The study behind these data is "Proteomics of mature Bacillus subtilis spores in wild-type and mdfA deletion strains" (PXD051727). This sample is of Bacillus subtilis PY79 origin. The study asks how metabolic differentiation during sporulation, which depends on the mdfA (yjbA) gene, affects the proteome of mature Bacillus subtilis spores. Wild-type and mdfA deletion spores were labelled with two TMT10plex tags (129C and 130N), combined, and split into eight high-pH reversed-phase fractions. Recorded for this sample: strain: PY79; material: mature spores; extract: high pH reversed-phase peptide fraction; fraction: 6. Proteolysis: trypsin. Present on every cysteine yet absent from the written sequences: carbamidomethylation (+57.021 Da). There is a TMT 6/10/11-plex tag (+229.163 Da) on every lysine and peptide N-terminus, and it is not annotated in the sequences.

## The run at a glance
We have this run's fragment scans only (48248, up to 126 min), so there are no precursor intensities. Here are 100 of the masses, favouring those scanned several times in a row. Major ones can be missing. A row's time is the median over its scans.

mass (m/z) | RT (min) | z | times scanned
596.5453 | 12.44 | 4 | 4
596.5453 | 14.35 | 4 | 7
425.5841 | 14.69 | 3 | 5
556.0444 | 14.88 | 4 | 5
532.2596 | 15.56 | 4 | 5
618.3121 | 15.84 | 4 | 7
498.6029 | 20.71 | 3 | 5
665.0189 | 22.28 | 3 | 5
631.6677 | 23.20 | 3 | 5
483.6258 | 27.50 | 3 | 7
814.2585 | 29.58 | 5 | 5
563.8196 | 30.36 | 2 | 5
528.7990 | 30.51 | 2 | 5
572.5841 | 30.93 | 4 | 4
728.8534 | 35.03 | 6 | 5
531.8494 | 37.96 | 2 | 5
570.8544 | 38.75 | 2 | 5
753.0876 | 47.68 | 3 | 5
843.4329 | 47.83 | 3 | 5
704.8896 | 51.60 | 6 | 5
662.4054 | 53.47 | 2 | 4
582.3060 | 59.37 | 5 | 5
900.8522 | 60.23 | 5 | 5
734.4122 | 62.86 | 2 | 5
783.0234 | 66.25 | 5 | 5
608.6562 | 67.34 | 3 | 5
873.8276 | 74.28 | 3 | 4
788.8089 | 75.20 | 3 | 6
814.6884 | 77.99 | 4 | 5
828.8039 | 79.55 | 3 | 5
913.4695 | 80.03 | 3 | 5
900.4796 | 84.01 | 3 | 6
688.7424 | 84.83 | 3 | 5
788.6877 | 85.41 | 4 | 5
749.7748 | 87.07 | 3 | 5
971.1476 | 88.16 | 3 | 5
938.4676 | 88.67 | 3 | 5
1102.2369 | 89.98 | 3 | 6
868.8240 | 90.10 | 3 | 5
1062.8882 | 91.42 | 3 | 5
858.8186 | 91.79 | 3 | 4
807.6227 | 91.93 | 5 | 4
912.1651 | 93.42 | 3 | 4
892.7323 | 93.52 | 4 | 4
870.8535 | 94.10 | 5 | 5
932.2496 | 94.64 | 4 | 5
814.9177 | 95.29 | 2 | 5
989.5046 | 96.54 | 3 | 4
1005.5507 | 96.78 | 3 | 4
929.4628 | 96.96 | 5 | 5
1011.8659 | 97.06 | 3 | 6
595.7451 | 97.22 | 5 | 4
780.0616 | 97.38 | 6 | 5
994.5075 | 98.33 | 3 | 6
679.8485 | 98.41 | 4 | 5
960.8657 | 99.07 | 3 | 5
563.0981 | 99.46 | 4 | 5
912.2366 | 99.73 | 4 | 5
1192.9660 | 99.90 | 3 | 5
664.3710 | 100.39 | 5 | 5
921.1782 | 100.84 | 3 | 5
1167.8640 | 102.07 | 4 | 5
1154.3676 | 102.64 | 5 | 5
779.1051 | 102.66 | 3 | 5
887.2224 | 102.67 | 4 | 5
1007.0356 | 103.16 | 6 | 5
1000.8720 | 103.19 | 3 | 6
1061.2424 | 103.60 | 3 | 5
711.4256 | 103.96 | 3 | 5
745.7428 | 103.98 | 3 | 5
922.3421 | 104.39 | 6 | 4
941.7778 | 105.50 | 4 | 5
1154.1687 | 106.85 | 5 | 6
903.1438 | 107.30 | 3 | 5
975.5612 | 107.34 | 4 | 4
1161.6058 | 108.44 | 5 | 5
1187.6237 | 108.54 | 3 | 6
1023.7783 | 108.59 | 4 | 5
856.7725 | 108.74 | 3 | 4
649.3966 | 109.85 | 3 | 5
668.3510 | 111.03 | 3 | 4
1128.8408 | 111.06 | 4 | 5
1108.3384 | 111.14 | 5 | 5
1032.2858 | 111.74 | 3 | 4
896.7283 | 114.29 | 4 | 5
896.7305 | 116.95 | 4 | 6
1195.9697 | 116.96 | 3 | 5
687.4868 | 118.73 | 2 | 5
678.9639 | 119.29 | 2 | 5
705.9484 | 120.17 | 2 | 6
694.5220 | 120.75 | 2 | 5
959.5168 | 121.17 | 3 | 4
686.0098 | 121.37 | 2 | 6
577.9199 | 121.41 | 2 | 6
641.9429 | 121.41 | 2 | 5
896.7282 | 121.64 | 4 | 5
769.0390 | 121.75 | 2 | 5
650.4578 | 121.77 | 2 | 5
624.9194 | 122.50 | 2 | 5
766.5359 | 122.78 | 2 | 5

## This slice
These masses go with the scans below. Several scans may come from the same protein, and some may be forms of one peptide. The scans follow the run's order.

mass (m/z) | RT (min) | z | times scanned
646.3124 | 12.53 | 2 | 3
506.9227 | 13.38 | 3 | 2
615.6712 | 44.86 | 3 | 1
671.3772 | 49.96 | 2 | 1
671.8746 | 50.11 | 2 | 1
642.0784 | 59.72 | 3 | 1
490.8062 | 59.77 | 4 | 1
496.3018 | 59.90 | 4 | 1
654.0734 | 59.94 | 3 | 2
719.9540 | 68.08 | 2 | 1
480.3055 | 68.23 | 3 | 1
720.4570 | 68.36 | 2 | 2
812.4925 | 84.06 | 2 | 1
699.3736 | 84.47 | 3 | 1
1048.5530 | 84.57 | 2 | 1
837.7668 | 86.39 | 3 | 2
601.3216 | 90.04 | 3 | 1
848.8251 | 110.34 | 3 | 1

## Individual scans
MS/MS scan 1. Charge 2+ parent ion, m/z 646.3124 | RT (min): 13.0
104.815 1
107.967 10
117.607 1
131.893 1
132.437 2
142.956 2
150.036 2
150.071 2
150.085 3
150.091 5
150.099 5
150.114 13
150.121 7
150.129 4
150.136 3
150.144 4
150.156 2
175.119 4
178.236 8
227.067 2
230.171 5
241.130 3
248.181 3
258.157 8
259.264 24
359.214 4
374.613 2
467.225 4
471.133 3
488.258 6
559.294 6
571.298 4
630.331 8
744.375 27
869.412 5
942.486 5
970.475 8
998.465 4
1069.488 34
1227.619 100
Marked peaks: y1 +R = 175.119, b1 +E = 359.214, b2 +E = 488.258, b3 +A = 559.294, b4 +A = 630.331, b5 +N = 744.375, b7 +PE = 970.475, y2-CH4SO = 258.157, y8-CH4SO = 869.412, cleaved tag = 230.171
Peptide call: EEAANPEM(ox)R (secure)
Source protein: Uncharacterized membrane protein YuzA (yuzA, O32087)

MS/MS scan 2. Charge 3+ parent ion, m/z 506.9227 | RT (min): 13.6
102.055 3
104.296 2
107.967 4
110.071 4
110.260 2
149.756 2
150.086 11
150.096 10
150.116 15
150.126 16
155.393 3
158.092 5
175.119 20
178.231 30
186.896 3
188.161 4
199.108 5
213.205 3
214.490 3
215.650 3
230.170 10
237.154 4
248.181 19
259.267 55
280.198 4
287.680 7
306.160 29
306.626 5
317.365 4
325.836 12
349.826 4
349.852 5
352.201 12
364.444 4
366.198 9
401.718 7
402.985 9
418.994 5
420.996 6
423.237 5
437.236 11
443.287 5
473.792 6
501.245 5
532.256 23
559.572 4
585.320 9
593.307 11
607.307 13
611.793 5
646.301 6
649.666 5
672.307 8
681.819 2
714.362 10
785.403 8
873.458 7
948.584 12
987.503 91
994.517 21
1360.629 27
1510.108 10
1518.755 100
Marked peaks: y1 +R = 175.119, y2 +M = 306.160, y4 +PE = 532.256, y5 +N = 646.301, b2++ +SR = 237.154, b4++ +EE = 366.198, b5++ +A = 401.718, b6 +A = 873.458, b6++ = 437.236, b7 +N = 987.503, b9++ +PE = 607.307, y1-NH3 = 158.092, b3-NH3 = 585.320, b4-NH3 = 714.362, b5-NH3 = 785.403, precursor-NH3+++ = 501.245, precursor = 1518.755, imm E = 102.055, cleaved tag = 230.170
Peptide call: SREEAANPEMR (secure)
Source protein: Uncharacterized membrane protein YuzA (yuzA, O32087)

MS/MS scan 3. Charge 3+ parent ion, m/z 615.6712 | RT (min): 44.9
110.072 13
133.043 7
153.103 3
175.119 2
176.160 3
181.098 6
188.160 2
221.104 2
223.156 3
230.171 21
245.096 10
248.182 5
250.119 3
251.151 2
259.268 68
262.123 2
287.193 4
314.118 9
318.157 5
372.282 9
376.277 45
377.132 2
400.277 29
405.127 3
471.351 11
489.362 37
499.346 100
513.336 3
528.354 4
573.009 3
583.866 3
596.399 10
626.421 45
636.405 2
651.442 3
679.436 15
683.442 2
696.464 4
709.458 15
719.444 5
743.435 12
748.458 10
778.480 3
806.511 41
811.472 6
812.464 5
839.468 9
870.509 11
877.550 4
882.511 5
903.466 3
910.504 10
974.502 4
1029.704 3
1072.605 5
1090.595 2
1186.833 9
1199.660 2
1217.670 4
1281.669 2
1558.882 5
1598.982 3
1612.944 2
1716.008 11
Marked peaks: none made
Peptide call: unidentified
Some peaks fit a peptide that may have been co-isolated: GIVPM(ox)CAPM(ox)HIK (3+, m/z 615.34): y1 = 376.277, b2 = 400.277, y2 = 489.362, b3 = 499.346, b4 = 596.399, y3 = 626.421, b5 = 743.435, y5 = 870.509, b6 = 903.466, b7 = 974.502

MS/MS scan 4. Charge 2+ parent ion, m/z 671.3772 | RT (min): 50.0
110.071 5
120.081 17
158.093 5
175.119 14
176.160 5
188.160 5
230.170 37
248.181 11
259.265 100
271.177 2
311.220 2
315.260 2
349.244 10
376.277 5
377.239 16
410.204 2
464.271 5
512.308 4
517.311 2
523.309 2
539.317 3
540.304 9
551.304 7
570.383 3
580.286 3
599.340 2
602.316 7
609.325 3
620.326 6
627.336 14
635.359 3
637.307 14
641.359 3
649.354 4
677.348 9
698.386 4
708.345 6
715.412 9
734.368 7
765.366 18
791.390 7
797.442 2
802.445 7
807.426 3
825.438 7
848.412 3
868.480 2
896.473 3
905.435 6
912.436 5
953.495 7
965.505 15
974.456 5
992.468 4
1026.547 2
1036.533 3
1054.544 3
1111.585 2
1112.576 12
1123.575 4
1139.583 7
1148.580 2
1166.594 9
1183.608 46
Marked peaks: y1 +R = 175.119, y5 = 517.311, y7 +PT = 715.412, y8 +S = 802.445, y9 +Y = 965.505, b1 +F = 377.239, b2 +Y = 540.304, b3 +S = 627.336, b5 +PT = 825.438, b6 +A = 896.473, b7 +G = 953.495, b8 +T = 1054.544, y1-NH3 = 158.093, y2-NH3 = 271.177, y7-NH3 = 698.386, b3-H2O = 609.325, b5-H2O = 807.426, b8-H2O = 1036.533, a1 = 349.244, a2 = 512.308, a3 = 599.340, a5 = 797.442, a6 = 868.480, a8 = 1026.547, imm F = 120.081, cleaved tag = 230.170
Peptide call: FYSPTAGTIR (probable)
Source protein: Multidrug resistance ABC transporter ATP-binding/permease protein BmrA (bmrA, O06967)

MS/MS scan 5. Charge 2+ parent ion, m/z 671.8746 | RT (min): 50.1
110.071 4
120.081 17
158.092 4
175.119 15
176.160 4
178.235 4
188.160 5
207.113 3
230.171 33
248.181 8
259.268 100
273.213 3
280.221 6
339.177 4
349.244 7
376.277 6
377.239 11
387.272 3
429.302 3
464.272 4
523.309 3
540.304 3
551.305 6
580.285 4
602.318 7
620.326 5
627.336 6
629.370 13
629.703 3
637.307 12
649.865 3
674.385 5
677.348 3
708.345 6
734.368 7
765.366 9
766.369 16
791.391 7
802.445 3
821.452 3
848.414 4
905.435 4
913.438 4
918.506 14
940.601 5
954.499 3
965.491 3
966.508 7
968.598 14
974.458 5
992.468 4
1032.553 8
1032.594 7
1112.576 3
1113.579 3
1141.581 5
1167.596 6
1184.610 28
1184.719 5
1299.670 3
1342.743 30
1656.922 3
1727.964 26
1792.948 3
Marked peaks: y1 +R = 175.119, y8 = 802.445, b1 +F = 377.239, b2 +Y = 540.304, b3 +S = 627.336, y1-NH3 = 158.092, a1 = 349.244, imm F = 120.081, cleaved tag = 230.171
Peptide call: FYSPTAGTIR at M+1 (uncertain)
Source protein: Multidrug resistance ABC transporter ATP-binding/permease protein BmrA (bmrA, O06967), if the peptide is right

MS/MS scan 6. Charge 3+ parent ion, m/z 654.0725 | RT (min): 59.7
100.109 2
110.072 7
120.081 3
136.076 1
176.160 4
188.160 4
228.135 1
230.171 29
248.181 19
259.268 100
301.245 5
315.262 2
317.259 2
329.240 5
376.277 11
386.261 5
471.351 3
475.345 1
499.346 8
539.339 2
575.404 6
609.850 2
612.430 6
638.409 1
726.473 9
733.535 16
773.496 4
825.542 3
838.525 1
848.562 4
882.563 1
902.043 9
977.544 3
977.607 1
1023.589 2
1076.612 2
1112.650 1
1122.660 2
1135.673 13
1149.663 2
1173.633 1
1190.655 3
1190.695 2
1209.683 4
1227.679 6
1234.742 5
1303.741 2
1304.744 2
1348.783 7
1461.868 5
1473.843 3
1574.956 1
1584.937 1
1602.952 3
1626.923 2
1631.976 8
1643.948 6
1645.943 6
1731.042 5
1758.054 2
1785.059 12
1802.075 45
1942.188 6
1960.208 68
Marked peaks: y1 +K = 376.277, y2 +K = 733.535, y3 +D = 848.562, y4 +E = 977.607, y6 +GT = 1135.673, y7 +V = 1234.742, y8 +N = 1348.783, y9 +L = 1461.868, y10 +L = 1574.956, y11 +G = 1631.976, b1 +V = 329.240, b2 +G = 386.261, b3 +L = 499.346, b4 +L = 612.430, b5 +N = 726.473, b6 +V = 825.542, b7 +G = 882.563, b9 +TE = 1112.650, b10 +D = 1227.679, b11 +K = 1584.937, a1 = 301.245, a3 = 471.351, precursor = 1960.208, cleaved tag = 230.171
Peptide call: VGLLNVGTEDKK (secure)
Source protein: Phosphate acyltransferase (plsX, P71018)

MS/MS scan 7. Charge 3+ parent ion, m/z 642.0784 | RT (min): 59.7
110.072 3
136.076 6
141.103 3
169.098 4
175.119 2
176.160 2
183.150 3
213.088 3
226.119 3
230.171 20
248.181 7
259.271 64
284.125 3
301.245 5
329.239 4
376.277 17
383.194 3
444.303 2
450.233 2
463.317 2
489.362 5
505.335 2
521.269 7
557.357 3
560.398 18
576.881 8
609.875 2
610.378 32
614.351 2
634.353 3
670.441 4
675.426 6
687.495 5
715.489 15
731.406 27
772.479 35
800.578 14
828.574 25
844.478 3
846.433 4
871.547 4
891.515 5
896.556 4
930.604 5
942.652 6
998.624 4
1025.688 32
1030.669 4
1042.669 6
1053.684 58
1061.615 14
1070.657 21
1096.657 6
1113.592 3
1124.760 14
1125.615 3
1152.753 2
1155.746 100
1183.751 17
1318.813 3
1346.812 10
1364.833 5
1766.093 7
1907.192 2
Marked peaks: y1 +K = 376.277, y2 +L = 489.362, y3 +A = 560.398, y4 +D = 675.426, y5 +P = 772.479, y6 +V = 871.547, y8 +PQ = 1096.657, b2 +QK = 715.489, b3 +L = 828.574, b4++ +P = 463.317, b5 +Q = 1053.684, b6 +V = 1152.753, b6++ = 576.881, b8 +PD = 1364.833, b8-H2O = 1346.812, a2 = 687.495, a3 = 800.578, a5 = 1025.688, a6 = 1124.760, PDA internal = 284.125, VPDA internal = 383.194, cleaved tag = 230.171
Peptide call: QKLPQVPDALK (secure)
Source protein: Uncharacterized protein YfhD (yfhD, O31572)

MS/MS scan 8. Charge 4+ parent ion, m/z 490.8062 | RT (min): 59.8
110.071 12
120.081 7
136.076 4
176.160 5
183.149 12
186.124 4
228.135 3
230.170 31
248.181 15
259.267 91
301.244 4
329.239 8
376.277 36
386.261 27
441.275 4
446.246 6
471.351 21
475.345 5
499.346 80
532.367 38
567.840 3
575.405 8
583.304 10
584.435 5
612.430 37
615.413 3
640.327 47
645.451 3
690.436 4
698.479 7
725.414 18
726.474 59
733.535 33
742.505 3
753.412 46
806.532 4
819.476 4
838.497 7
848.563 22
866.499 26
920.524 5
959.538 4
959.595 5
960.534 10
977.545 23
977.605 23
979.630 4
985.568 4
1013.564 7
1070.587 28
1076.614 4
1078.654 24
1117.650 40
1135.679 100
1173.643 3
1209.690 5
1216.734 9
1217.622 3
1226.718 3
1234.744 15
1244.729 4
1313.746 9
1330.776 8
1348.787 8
Same neutral mass as scan 6, in a different charge state and at about the same time. Shared peaks include scan 6's b5, y1, y2, y3, y4, y6, y7 and y8.
Marked peaks: y1 +K = 376.277, y2 +K = 733.535, y3 +D = 848.563, y4 +E = 977.605, y5 +T = 1078.654, y6 +G = 1135.679, y7 +V = 1234.744, y8 +N = 1348.787, b1 +V = 329.239, b2 +G = 386.261, b3 +L = 499.346, b4 +L = 612.430, b5 +N = 726.474, y4-H2O = 959.595, y7-H2O = 1216.734, y8-H2O = 1330.776, a1 = 301.244, a3 = 471.351, a4 = 584.435, a5 = 698.479, LN internal = 228.135, cleaved tag = 230.170
Peptide call: VGLLNVGTEDKK (secure)
Source protein: Phosphate acyltransferase (plsX, P71018)

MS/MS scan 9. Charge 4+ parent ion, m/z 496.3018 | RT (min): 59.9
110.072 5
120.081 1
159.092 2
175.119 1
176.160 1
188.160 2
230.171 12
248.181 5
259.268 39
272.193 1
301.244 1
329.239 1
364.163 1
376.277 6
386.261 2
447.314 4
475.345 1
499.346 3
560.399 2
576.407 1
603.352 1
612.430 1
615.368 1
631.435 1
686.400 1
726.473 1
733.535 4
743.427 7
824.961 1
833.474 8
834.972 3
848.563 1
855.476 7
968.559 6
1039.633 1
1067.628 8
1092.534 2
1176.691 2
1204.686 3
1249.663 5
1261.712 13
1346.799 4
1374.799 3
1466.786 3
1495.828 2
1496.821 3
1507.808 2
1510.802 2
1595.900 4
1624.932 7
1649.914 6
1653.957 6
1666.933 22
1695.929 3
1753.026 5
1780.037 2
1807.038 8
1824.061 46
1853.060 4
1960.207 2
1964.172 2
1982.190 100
Marked peaks: y1 +K = 376.277, y2 +K = 733.535, y3 +D = 848.563, y11 = 1653.957, b1 +V = 329.239, b2 +G = 386.261, b3 +L = 499.346, b4 +L = 612.430, b5 +N = 726.473, b10 = 1249.663, a1 = 301.244, precursor = 1982.190, cleaved tag = 230.171
Peptide call: VGLLNVGTEDKK with a sodium ion in place of a proton (+21.982 Da) (unlocalised) (uncertain)
Source protein: Phosphate acyltransferase (plsX, P71018), if the peptide is right

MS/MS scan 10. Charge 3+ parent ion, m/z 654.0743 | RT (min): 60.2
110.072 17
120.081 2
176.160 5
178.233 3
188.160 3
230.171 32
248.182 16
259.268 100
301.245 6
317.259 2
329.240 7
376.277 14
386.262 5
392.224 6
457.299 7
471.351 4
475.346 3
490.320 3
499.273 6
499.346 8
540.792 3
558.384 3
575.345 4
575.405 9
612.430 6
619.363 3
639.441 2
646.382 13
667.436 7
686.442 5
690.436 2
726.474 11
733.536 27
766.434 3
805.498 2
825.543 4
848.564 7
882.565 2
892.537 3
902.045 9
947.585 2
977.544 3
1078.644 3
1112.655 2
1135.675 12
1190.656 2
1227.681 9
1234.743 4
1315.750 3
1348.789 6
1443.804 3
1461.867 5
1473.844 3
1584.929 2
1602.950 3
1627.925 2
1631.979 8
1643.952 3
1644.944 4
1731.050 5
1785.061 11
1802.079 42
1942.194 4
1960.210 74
The same neutral mass as scan 8, at another charge and at about the same time. The peaks in common include scan 8's b4, b5, y1, y2, y3, y6, y7 and y8.
Marked peaks: y1 +K = 376.277, y2 +K = 733.536, y3 +D = 848.564, y6 +GTE = 1135.675, y7 +V = 1234.743, y8 +N = 1348.789, y9 +L = 1461.867, y11 +GL = 1631.979, b1 +V = 329.240, b2 +G = 386.262, b3 +L = 499.346, b4 +L = 612.430, b5 +N = 726.474, b6 +V = 825.543, b7 +G = 882.565, b9 +TE = 1112.655, b10 +D = 1227.681, b11 +K = 1584.929, a1 = 301.245, a3 = 471.351, precursor = 1960.210, cleaved tag = 230.171
Peptide call: VGLLNVGTEDKK (secure)
Source protein: Phosphate acyltransferase (plsX, P71018)

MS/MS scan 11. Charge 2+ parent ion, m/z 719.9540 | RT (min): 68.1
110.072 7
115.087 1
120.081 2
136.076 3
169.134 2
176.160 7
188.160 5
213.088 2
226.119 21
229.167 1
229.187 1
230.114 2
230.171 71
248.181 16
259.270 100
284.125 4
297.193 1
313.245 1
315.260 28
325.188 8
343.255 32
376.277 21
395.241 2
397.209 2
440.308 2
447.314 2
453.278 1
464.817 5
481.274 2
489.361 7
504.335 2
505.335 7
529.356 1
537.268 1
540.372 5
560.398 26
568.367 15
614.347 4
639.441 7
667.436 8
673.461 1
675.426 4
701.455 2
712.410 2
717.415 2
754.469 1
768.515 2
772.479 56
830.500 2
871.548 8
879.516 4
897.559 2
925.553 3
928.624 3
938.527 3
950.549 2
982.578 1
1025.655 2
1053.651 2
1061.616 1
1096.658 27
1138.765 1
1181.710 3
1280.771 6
Compared with scan 7, the neutral mass is about 485.32 Da lighter. Recurring here: scan 7's y1, y2, y3, y4, y5, y6 and y8. Moved by the same mass: that scan's b3 to 343.255 (b1 here), b5 to 568.367 (b3 here), b6 to 667.436 (b4 here), b8 to 879.516 (b6 here).
Marked peaks: y1 +K = 376.277, y2 +L = 489.361, y3 +A = 560.398, y4 +D = 675.426, y5 +P = 772.479, y6 +V = 871.548, y8 +PQ = 1096.658, b1 +L = 343.255, b2 +P = 440.308, b3 +Q = 568.367, b4 +V = 667.436, b6 +PD = 879.516, b7 +A = 950.549, y5-H2O = 754.469, y7-NH3 = 982.578, a1 = 315.260, a3 = 540.372, a4 = 639.441, PD internal = 213.088, PQ internal = 226.119, PDA internal = 284.125, PQV internal = 325.188, PDAL internal = 397.209, PQVPD internal = 537.268, cleaved tag = 230.171
Peptide call: LPQVPDALK (secure)
Source protein: Uncharacterized protein YfhD (yfhD, O31572)

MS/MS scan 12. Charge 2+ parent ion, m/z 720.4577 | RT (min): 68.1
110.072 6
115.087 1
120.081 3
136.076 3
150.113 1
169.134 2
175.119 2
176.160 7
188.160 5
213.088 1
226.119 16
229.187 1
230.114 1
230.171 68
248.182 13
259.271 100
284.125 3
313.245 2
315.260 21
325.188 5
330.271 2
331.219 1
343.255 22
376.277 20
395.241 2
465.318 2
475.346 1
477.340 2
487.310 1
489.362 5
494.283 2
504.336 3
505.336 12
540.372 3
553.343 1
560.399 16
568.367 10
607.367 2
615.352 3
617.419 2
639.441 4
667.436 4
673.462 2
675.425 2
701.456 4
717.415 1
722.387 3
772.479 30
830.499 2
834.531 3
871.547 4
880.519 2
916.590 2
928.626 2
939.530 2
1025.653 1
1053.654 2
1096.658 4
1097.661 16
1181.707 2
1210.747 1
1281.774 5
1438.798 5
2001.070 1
Marked peaks: y1 +K = 376.277, y2 +L = 489.362, y3 +A = 560.399, y4 +D = 675.425, y5 +P = 772.479, y6 +V = 871.547, y8 +PQ = 1096.658, b1 +L = 343.255, b3 +PQ = 568.367, b4 +V = 667.436, a1 = 315.260, a3 = 540.372, a4 = 639.441, PDA internal = 284.125, PQV internal = 325.188, cleaved tag = 230.171, y8 iso1 = 1097.661
Peptide call: LPQVPDALK at M+1 (secure)
Source protein: Uncharacterized protein YfhD (yfhD, O31572)

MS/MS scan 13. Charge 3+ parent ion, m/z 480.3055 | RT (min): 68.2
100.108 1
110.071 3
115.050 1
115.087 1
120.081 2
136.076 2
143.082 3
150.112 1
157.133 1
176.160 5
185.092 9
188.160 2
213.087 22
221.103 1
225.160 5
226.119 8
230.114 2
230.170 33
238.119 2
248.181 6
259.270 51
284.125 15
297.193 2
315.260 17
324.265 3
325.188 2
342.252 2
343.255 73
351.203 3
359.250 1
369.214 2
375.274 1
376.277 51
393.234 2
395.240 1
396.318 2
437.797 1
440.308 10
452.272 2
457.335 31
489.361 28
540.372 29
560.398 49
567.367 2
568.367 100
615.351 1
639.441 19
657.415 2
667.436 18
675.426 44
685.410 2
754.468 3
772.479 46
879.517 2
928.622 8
Same neutral mass as scan 11, at another charge and at about the same time. Shared peaks include scan 11's b3, b4, b6, y1, y2, y3, y4 and y5.
Marked peaks: y1 +K = 376.277, y2 +L = 489.361, y3 +A = 560.398, y4 +D = 675.426, y5 +P = 772.479, b1 +L = 343.255, b2 +P = 440.308, b3 +Q = 568.367, b4 +V = 667.436, b6 +PD = 879.517, y1-NH3 = 359.250, y4-H2O = 657.415, y5-H2O = 754.468, a1 = 315.260, a3 = 540.372, a4 = 639.441, PD-CO internal = 185.092, PD internal = 213.087, PQ internal = 226.119, PDA internal = 284.125, PQV internal = 325.188, cleaved tag = 230.170
Peptide call: LPQVPDALK (secure)
Source protein: Uncharacterized protein YfhD (yfhD, O31572)

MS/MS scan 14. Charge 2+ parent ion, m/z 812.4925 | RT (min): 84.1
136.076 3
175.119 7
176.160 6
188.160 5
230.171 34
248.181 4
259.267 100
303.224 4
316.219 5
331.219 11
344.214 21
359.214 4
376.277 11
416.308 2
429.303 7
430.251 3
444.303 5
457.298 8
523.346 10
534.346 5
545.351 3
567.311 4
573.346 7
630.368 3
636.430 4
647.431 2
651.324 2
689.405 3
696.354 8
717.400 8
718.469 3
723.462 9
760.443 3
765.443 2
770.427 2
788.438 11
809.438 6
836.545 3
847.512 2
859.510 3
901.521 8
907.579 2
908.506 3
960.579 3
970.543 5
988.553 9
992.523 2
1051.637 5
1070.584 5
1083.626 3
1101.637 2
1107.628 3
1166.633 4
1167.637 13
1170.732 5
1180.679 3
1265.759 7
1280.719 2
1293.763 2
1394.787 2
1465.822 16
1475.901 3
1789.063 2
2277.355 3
Marked peaks: y1 +K = 376.277, y2 +F = 523.346, y3 +I = 636.430, y4 +S = 723.462, y5 +L = 836.545, y6 +A = 907.579, y8 +GS = 1051.637, y9 +E = 1180.679, y10 +L = 1293.763, b1 +T = 331.219, b2 +L = 444.303, b3 +E = 573.346, b4 +G = 630.368, b5 +S = 717.400, b6 +A = 788.438, b7 +L = 901.521, b8 +S = 988.553, b9 +I = 1101.637, b6-H2O = 770.427, b8-H2O = 970.543, b9-H2O = 1083.626, a1 = 303.224, a2 = 416.308, a3 = 545.351, a5 = 689.405, a6 = 760.443, cleaved tag = 230.171
Peptide call: TLEGSALSIFK (secure)
Source protein: Phosphate acyltransferase (plsX, P71018)

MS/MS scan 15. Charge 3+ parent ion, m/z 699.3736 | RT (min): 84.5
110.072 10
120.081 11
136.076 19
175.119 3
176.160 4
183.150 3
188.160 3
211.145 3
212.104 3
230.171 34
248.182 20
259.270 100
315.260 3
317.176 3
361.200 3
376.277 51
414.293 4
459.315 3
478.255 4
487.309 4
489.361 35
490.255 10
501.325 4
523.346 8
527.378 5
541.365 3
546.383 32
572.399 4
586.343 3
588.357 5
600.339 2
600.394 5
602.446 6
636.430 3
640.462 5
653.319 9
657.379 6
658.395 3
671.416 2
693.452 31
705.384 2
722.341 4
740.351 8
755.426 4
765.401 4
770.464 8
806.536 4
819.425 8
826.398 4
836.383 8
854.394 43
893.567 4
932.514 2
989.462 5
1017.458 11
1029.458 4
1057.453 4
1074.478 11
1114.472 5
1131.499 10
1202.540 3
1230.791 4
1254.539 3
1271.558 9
Marked peaks: y1 +K = 376.277, y2 +L = 489.361, y3 +G = 546.383, y4 +F = 693.452, y5 +L = 806.536, y6 +S = 893.567, b2 +ME = 490.255, b3 +Y = 653.319, b4 +S = 740.351, b5 +N = 854.394, b6 +Y = 1017.458, b7 +G = 1074.478, b8 +G = 1131.499, b9 +A = 1202.540, b4-H2O = 722.341, b5-H2O = 836.383, b7-NH3 = 1057.453, b8-NH3 = 1114.472, b10-H2O = 1271.558, a5 = 826.398, a6 = 989.462, imm F = 120.081, imm Y = 136.076, cleaved tag = 230.171
Peptide call: MEYSNYGGASLFGLK at M+1 (secure)
Source protein: Phosphate acyltransferase (plsX, P71018)

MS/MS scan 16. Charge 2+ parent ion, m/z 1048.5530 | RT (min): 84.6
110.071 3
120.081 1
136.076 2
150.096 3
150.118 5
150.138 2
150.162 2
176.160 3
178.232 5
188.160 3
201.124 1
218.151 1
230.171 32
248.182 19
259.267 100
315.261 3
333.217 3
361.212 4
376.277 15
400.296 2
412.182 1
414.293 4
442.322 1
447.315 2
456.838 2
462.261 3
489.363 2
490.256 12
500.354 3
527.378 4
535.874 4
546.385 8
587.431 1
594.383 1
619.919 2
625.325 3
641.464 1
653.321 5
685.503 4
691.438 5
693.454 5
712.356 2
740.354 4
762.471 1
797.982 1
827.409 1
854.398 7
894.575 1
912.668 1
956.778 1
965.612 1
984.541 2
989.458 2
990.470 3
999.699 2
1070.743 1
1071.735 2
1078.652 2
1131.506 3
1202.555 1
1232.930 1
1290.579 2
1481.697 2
Marked peaks: y1 +K = 376.277, y2 +L = 489.363, y3 +G = 546.385, y4 +F = 693.454, y9 = 1078.652, b1 +M = 361.212, b2 +E = 490.256, b3 +Y = 653.321, b4 +S = 740.354, b5 +N = 854.398, b8 +YGG = 1131.506, a1 = 333.217, a2 = 462.261, a3 = 625.325, a4 = 712.356, imm F = 120.081, imm Y = 136.076, cleaved tag = 230.171
Peptide call: MEYSNYGGASLFGLK at M+1 (secure)
Source protein: Phosphate acyltransferase (plsX, P71018)

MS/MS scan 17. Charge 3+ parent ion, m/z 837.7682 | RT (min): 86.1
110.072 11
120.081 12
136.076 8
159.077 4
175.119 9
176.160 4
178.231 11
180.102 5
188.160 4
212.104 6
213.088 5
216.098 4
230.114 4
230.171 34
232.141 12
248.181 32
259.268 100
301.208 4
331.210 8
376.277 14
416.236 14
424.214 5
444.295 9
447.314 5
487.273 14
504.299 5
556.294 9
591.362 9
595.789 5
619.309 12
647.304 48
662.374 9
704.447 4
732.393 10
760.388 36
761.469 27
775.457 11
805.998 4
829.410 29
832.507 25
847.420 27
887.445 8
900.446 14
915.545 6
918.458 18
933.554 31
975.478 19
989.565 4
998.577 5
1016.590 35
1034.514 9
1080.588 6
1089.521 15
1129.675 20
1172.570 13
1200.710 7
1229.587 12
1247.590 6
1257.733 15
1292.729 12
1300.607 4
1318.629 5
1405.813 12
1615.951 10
Marked peaks: y1 +R = 175.119, y2 +G = 232.141, y3 +V = 331.210, y4 +I = 444.295, y5 +F = 591.362, y6 +L = 704.447, y7 +G = 761.469, y8 +A = 832.507, y9 +T = 933.554, y10 +M(ox) = 1080.588, b1 +A = 301.208, b2 +D = 416.236, b3 +A = 487.273, b4 +C = 647.304, b5 +I = 760.388, b6 +S = 847.420, b7 +A = 918.458, b8 +G = 975.478, b9 +N = 1089.521, b11 +TG = 1247.590, b12 +A = 1318.629, y9-H2O = 915.545, y10-CH4SO = 1016.590, y11-CH4SO = 1129.675, y12-CH4SO = 1200.710, y13-CH4SO = 1257.733, b6-H2O = 829.410, b7-H2O = 900.446, b10-H2O = 1172.570, b11-H2O = 1229.587, b12-H2O = 1300.607, a4 = 619.309, a5 = 732.393, SA internal = 159.077, TGA-H2O internal = 212.104, NT internal = 216.098, TGA internal = 230.114, imm F = 120.081, cleaved tag = 230.171
Peptide call: ADACISAGNTGALM(ox)TAGLFIVGR (secure)
Source protein: Phosphate acyltransferase (plsX, P71018)

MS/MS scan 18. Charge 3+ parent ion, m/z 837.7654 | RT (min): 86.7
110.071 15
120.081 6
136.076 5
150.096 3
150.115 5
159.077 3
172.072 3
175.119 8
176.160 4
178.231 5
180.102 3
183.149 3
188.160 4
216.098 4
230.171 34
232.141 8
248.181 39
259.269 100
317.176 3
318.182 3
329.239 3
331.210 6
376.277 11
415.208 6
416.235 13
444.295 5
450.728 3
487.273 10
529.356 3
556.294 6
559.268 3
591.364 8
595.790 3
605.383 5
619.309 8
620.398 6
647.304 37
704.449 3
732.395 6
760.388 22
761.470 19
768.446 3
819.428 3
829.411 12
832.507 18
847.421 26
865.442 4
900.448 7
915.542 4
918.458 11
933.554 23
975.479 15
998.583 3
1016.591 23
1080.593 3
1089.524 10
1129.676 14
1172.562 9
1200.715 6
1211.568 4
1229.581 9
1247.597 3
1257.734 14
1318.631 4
Same precursor as scan 17. Shared peaks include that scan's y3, y4, y5, y6, y7, y8, y9 and y10.
Marked peaks: y1 +R = 175.119, y2 +G = 232.141, y3 +V = 331.210, y4 +I = 444.295, y5 +F = 591.364, y6 +L = 704.449, y7 +G = 761.470, y8 +A = 832.507, y9 +T = 933.554, y10 +M(ox) = 1080.593, b2 +AD = 416.235, b3 +A = 487.273, b4 +C = 647.304, b5 +I = 760.388, b6 +S = 847.421, b7 +A = 918.458, b8 +G = 975.479, b9 +N = 1089.524, b11 +TG = 1247.597, b12 +A = 1318.631, y9-H2O = 915.542, y10-CH4SO = 1016.591, y11-CH4SO = 1129.676, y12-CH4SO = 1200.715, y13-CH4SO = 1257.734, b6-H2O = 829.411, b7-H2O = 900.448, b10-H2O = 1172.562, b11-H2O = 1229.581, a4 = 619.309, a5 = 732.395, a6 = 819.428, SA internal = 159.077, GN internal = 172.072, NT internal = 216.098, GLF internal = 318.182, imm F = 120.081, cleaved tag = 230.171
Peptide call: ADACISAGNTGALM(ox)TAGLFIVGR (secure)
Source protein: Phosphate acyltransferase (plsX, P71018)

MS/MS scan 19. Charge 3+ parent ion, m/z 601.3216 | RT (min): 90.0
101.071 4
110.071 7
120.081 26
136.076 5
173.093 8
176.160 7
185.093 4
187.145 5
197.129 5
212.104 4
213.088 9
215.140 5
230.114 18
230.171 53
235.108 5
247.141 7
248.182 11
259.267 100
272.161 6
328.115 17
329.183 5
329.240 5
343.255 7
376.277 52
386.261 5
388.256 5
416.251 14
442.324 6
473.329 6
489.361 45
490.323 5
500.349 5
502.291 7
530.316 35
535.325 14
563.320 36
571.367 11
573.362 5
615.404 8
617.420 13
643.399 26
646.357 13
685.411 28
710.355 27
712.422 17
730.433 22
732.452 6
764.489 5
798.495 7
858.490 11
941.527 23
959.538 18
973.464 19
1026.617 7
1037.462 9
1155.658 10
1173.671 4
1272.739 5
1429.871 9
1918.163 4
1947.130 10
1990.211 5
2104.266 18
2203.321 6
Marked peaks: none made
Peptide call: unidentified

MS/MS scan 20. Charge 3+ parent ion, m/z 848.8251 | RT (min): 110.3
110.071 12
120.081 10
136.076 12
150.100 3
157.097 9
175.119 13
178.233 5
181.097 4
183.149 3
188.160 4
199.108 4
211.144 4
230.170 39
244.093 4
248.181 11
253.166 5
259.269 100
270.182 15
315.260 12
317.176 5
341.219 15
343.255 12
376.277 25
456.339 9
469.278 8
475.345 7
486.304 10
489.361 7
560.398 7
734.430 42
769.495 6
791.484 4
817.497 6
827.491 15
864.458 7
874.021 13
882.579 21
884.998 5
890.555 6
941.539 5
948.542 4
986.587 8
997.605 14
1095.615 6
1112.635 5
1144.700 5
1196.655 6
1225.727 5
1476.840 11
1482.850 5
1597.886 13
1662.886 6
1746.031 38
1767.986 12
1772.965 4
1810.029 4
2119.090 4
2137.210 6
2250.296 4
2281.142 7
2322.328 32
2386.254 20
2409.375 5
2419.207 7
Marked peaks: y1 +R = 175.119, y4 +PTL = 486.304, y7 +GLI = 769.495, y8 +L = 882.579, y9 +D = 997.605, y10 +D = 1112.635, y11 +L = 1225.727, y16 = 1810.029, b1 +I = 343.255, b2 +I = 456.339, b4 +YD = 734.430, y4-NH3 = 469.278, y10-NH3 = 1095.615, y14-CH4SO = 1476.840, y16-CH4SO = 1746.031, b6-NH3 = 986.587, b11-CH4SO = 1482.850, b12-CH4SO = 1597.886, b14-CH4SO = 1767.986, b17-H2O = 2137.210, a1 = 315.260, imm Y = 136.076, cleaved tag = 230.170
Peptide call: IIYDLRPM(ox)ALDDLGLIPTLR at M+1 (secure)
Source protein: Signal transduction histidine-protein kinase/phosphatase DegS (degS, P13799)

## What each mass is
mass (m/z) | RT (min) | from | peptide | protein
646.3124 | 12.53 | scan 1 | EEAANPEM(ox)R | yuzA
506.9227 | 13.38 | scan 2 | SREEAANPEMR | yuzA
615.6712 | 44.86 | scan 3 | unknown | -
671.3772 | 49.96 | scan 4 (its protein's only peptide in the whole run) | FYSPTAGTIR | bmrA (rests on one peptide)
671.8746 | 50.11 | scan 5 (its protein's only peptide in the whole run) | FYSPTAGTIR at M+1 (uncertain) | bmrA, if the peptide is right (rests on one peptide)
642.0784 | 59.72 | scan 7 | QKLPQVPDALK | yfhD
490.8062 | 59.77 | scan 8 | VGLLNVGTEDKK | plsX
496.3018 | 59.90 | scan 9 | VGLLNVGTEDKK with a sodium ion in place of a proton (+21.982 Da) (unlocalised) (only a guess) | plsX, if the peptide is right
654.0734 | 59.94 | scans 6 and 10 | VGLLNVGTEDKK | plsX
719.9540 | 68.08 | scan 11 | LPQVPDALK | yfhD
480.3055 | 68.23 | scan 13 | LPQVPDALK | yfhD
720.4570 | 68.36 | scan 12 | LPQVPDALK at M+1 | yfhD
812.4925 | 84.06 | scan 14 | TLEGSALSIFK | plsX
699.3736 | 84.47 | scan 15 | MEYSNYGGASLFGLK at M+1 | plsX
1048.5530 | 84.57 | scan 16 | MEYSNYGGASLFGLK at M+1 | plsX
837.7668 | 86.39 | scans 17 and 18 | ADACISAGNTGALM(ox)TAGLFIVGR | plsX
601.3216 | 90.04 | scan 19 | unknown | -
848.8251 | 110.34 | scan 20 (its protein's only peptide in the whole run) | IIYDLRPM(ox)ALDDLGLIPTLR at M+1 | degS (rests on one peptide)

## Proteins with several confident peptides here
- Scans 1 and 2: 2 peptides of Uncharacterized membrane protein YuzA (yuzA, O32087). These scans cover residues 68-78 of its 78 residues.
- Scans 6, 8, 10, 14, 15, 16, 17 and 18: 4 peptides of Phosphate acyltransferase (plsX, P71018). These scans cover residues 92-114, 173-184, 234-244 and 274-288 of its 333 residues. Scan 9 may belong here too.
- Scans 7, 11, 12 and 13: 2 peptides of Uncharacterized protein YfhD (yfhD, O31572). These scans cover residues 15-25 of its 63 residues.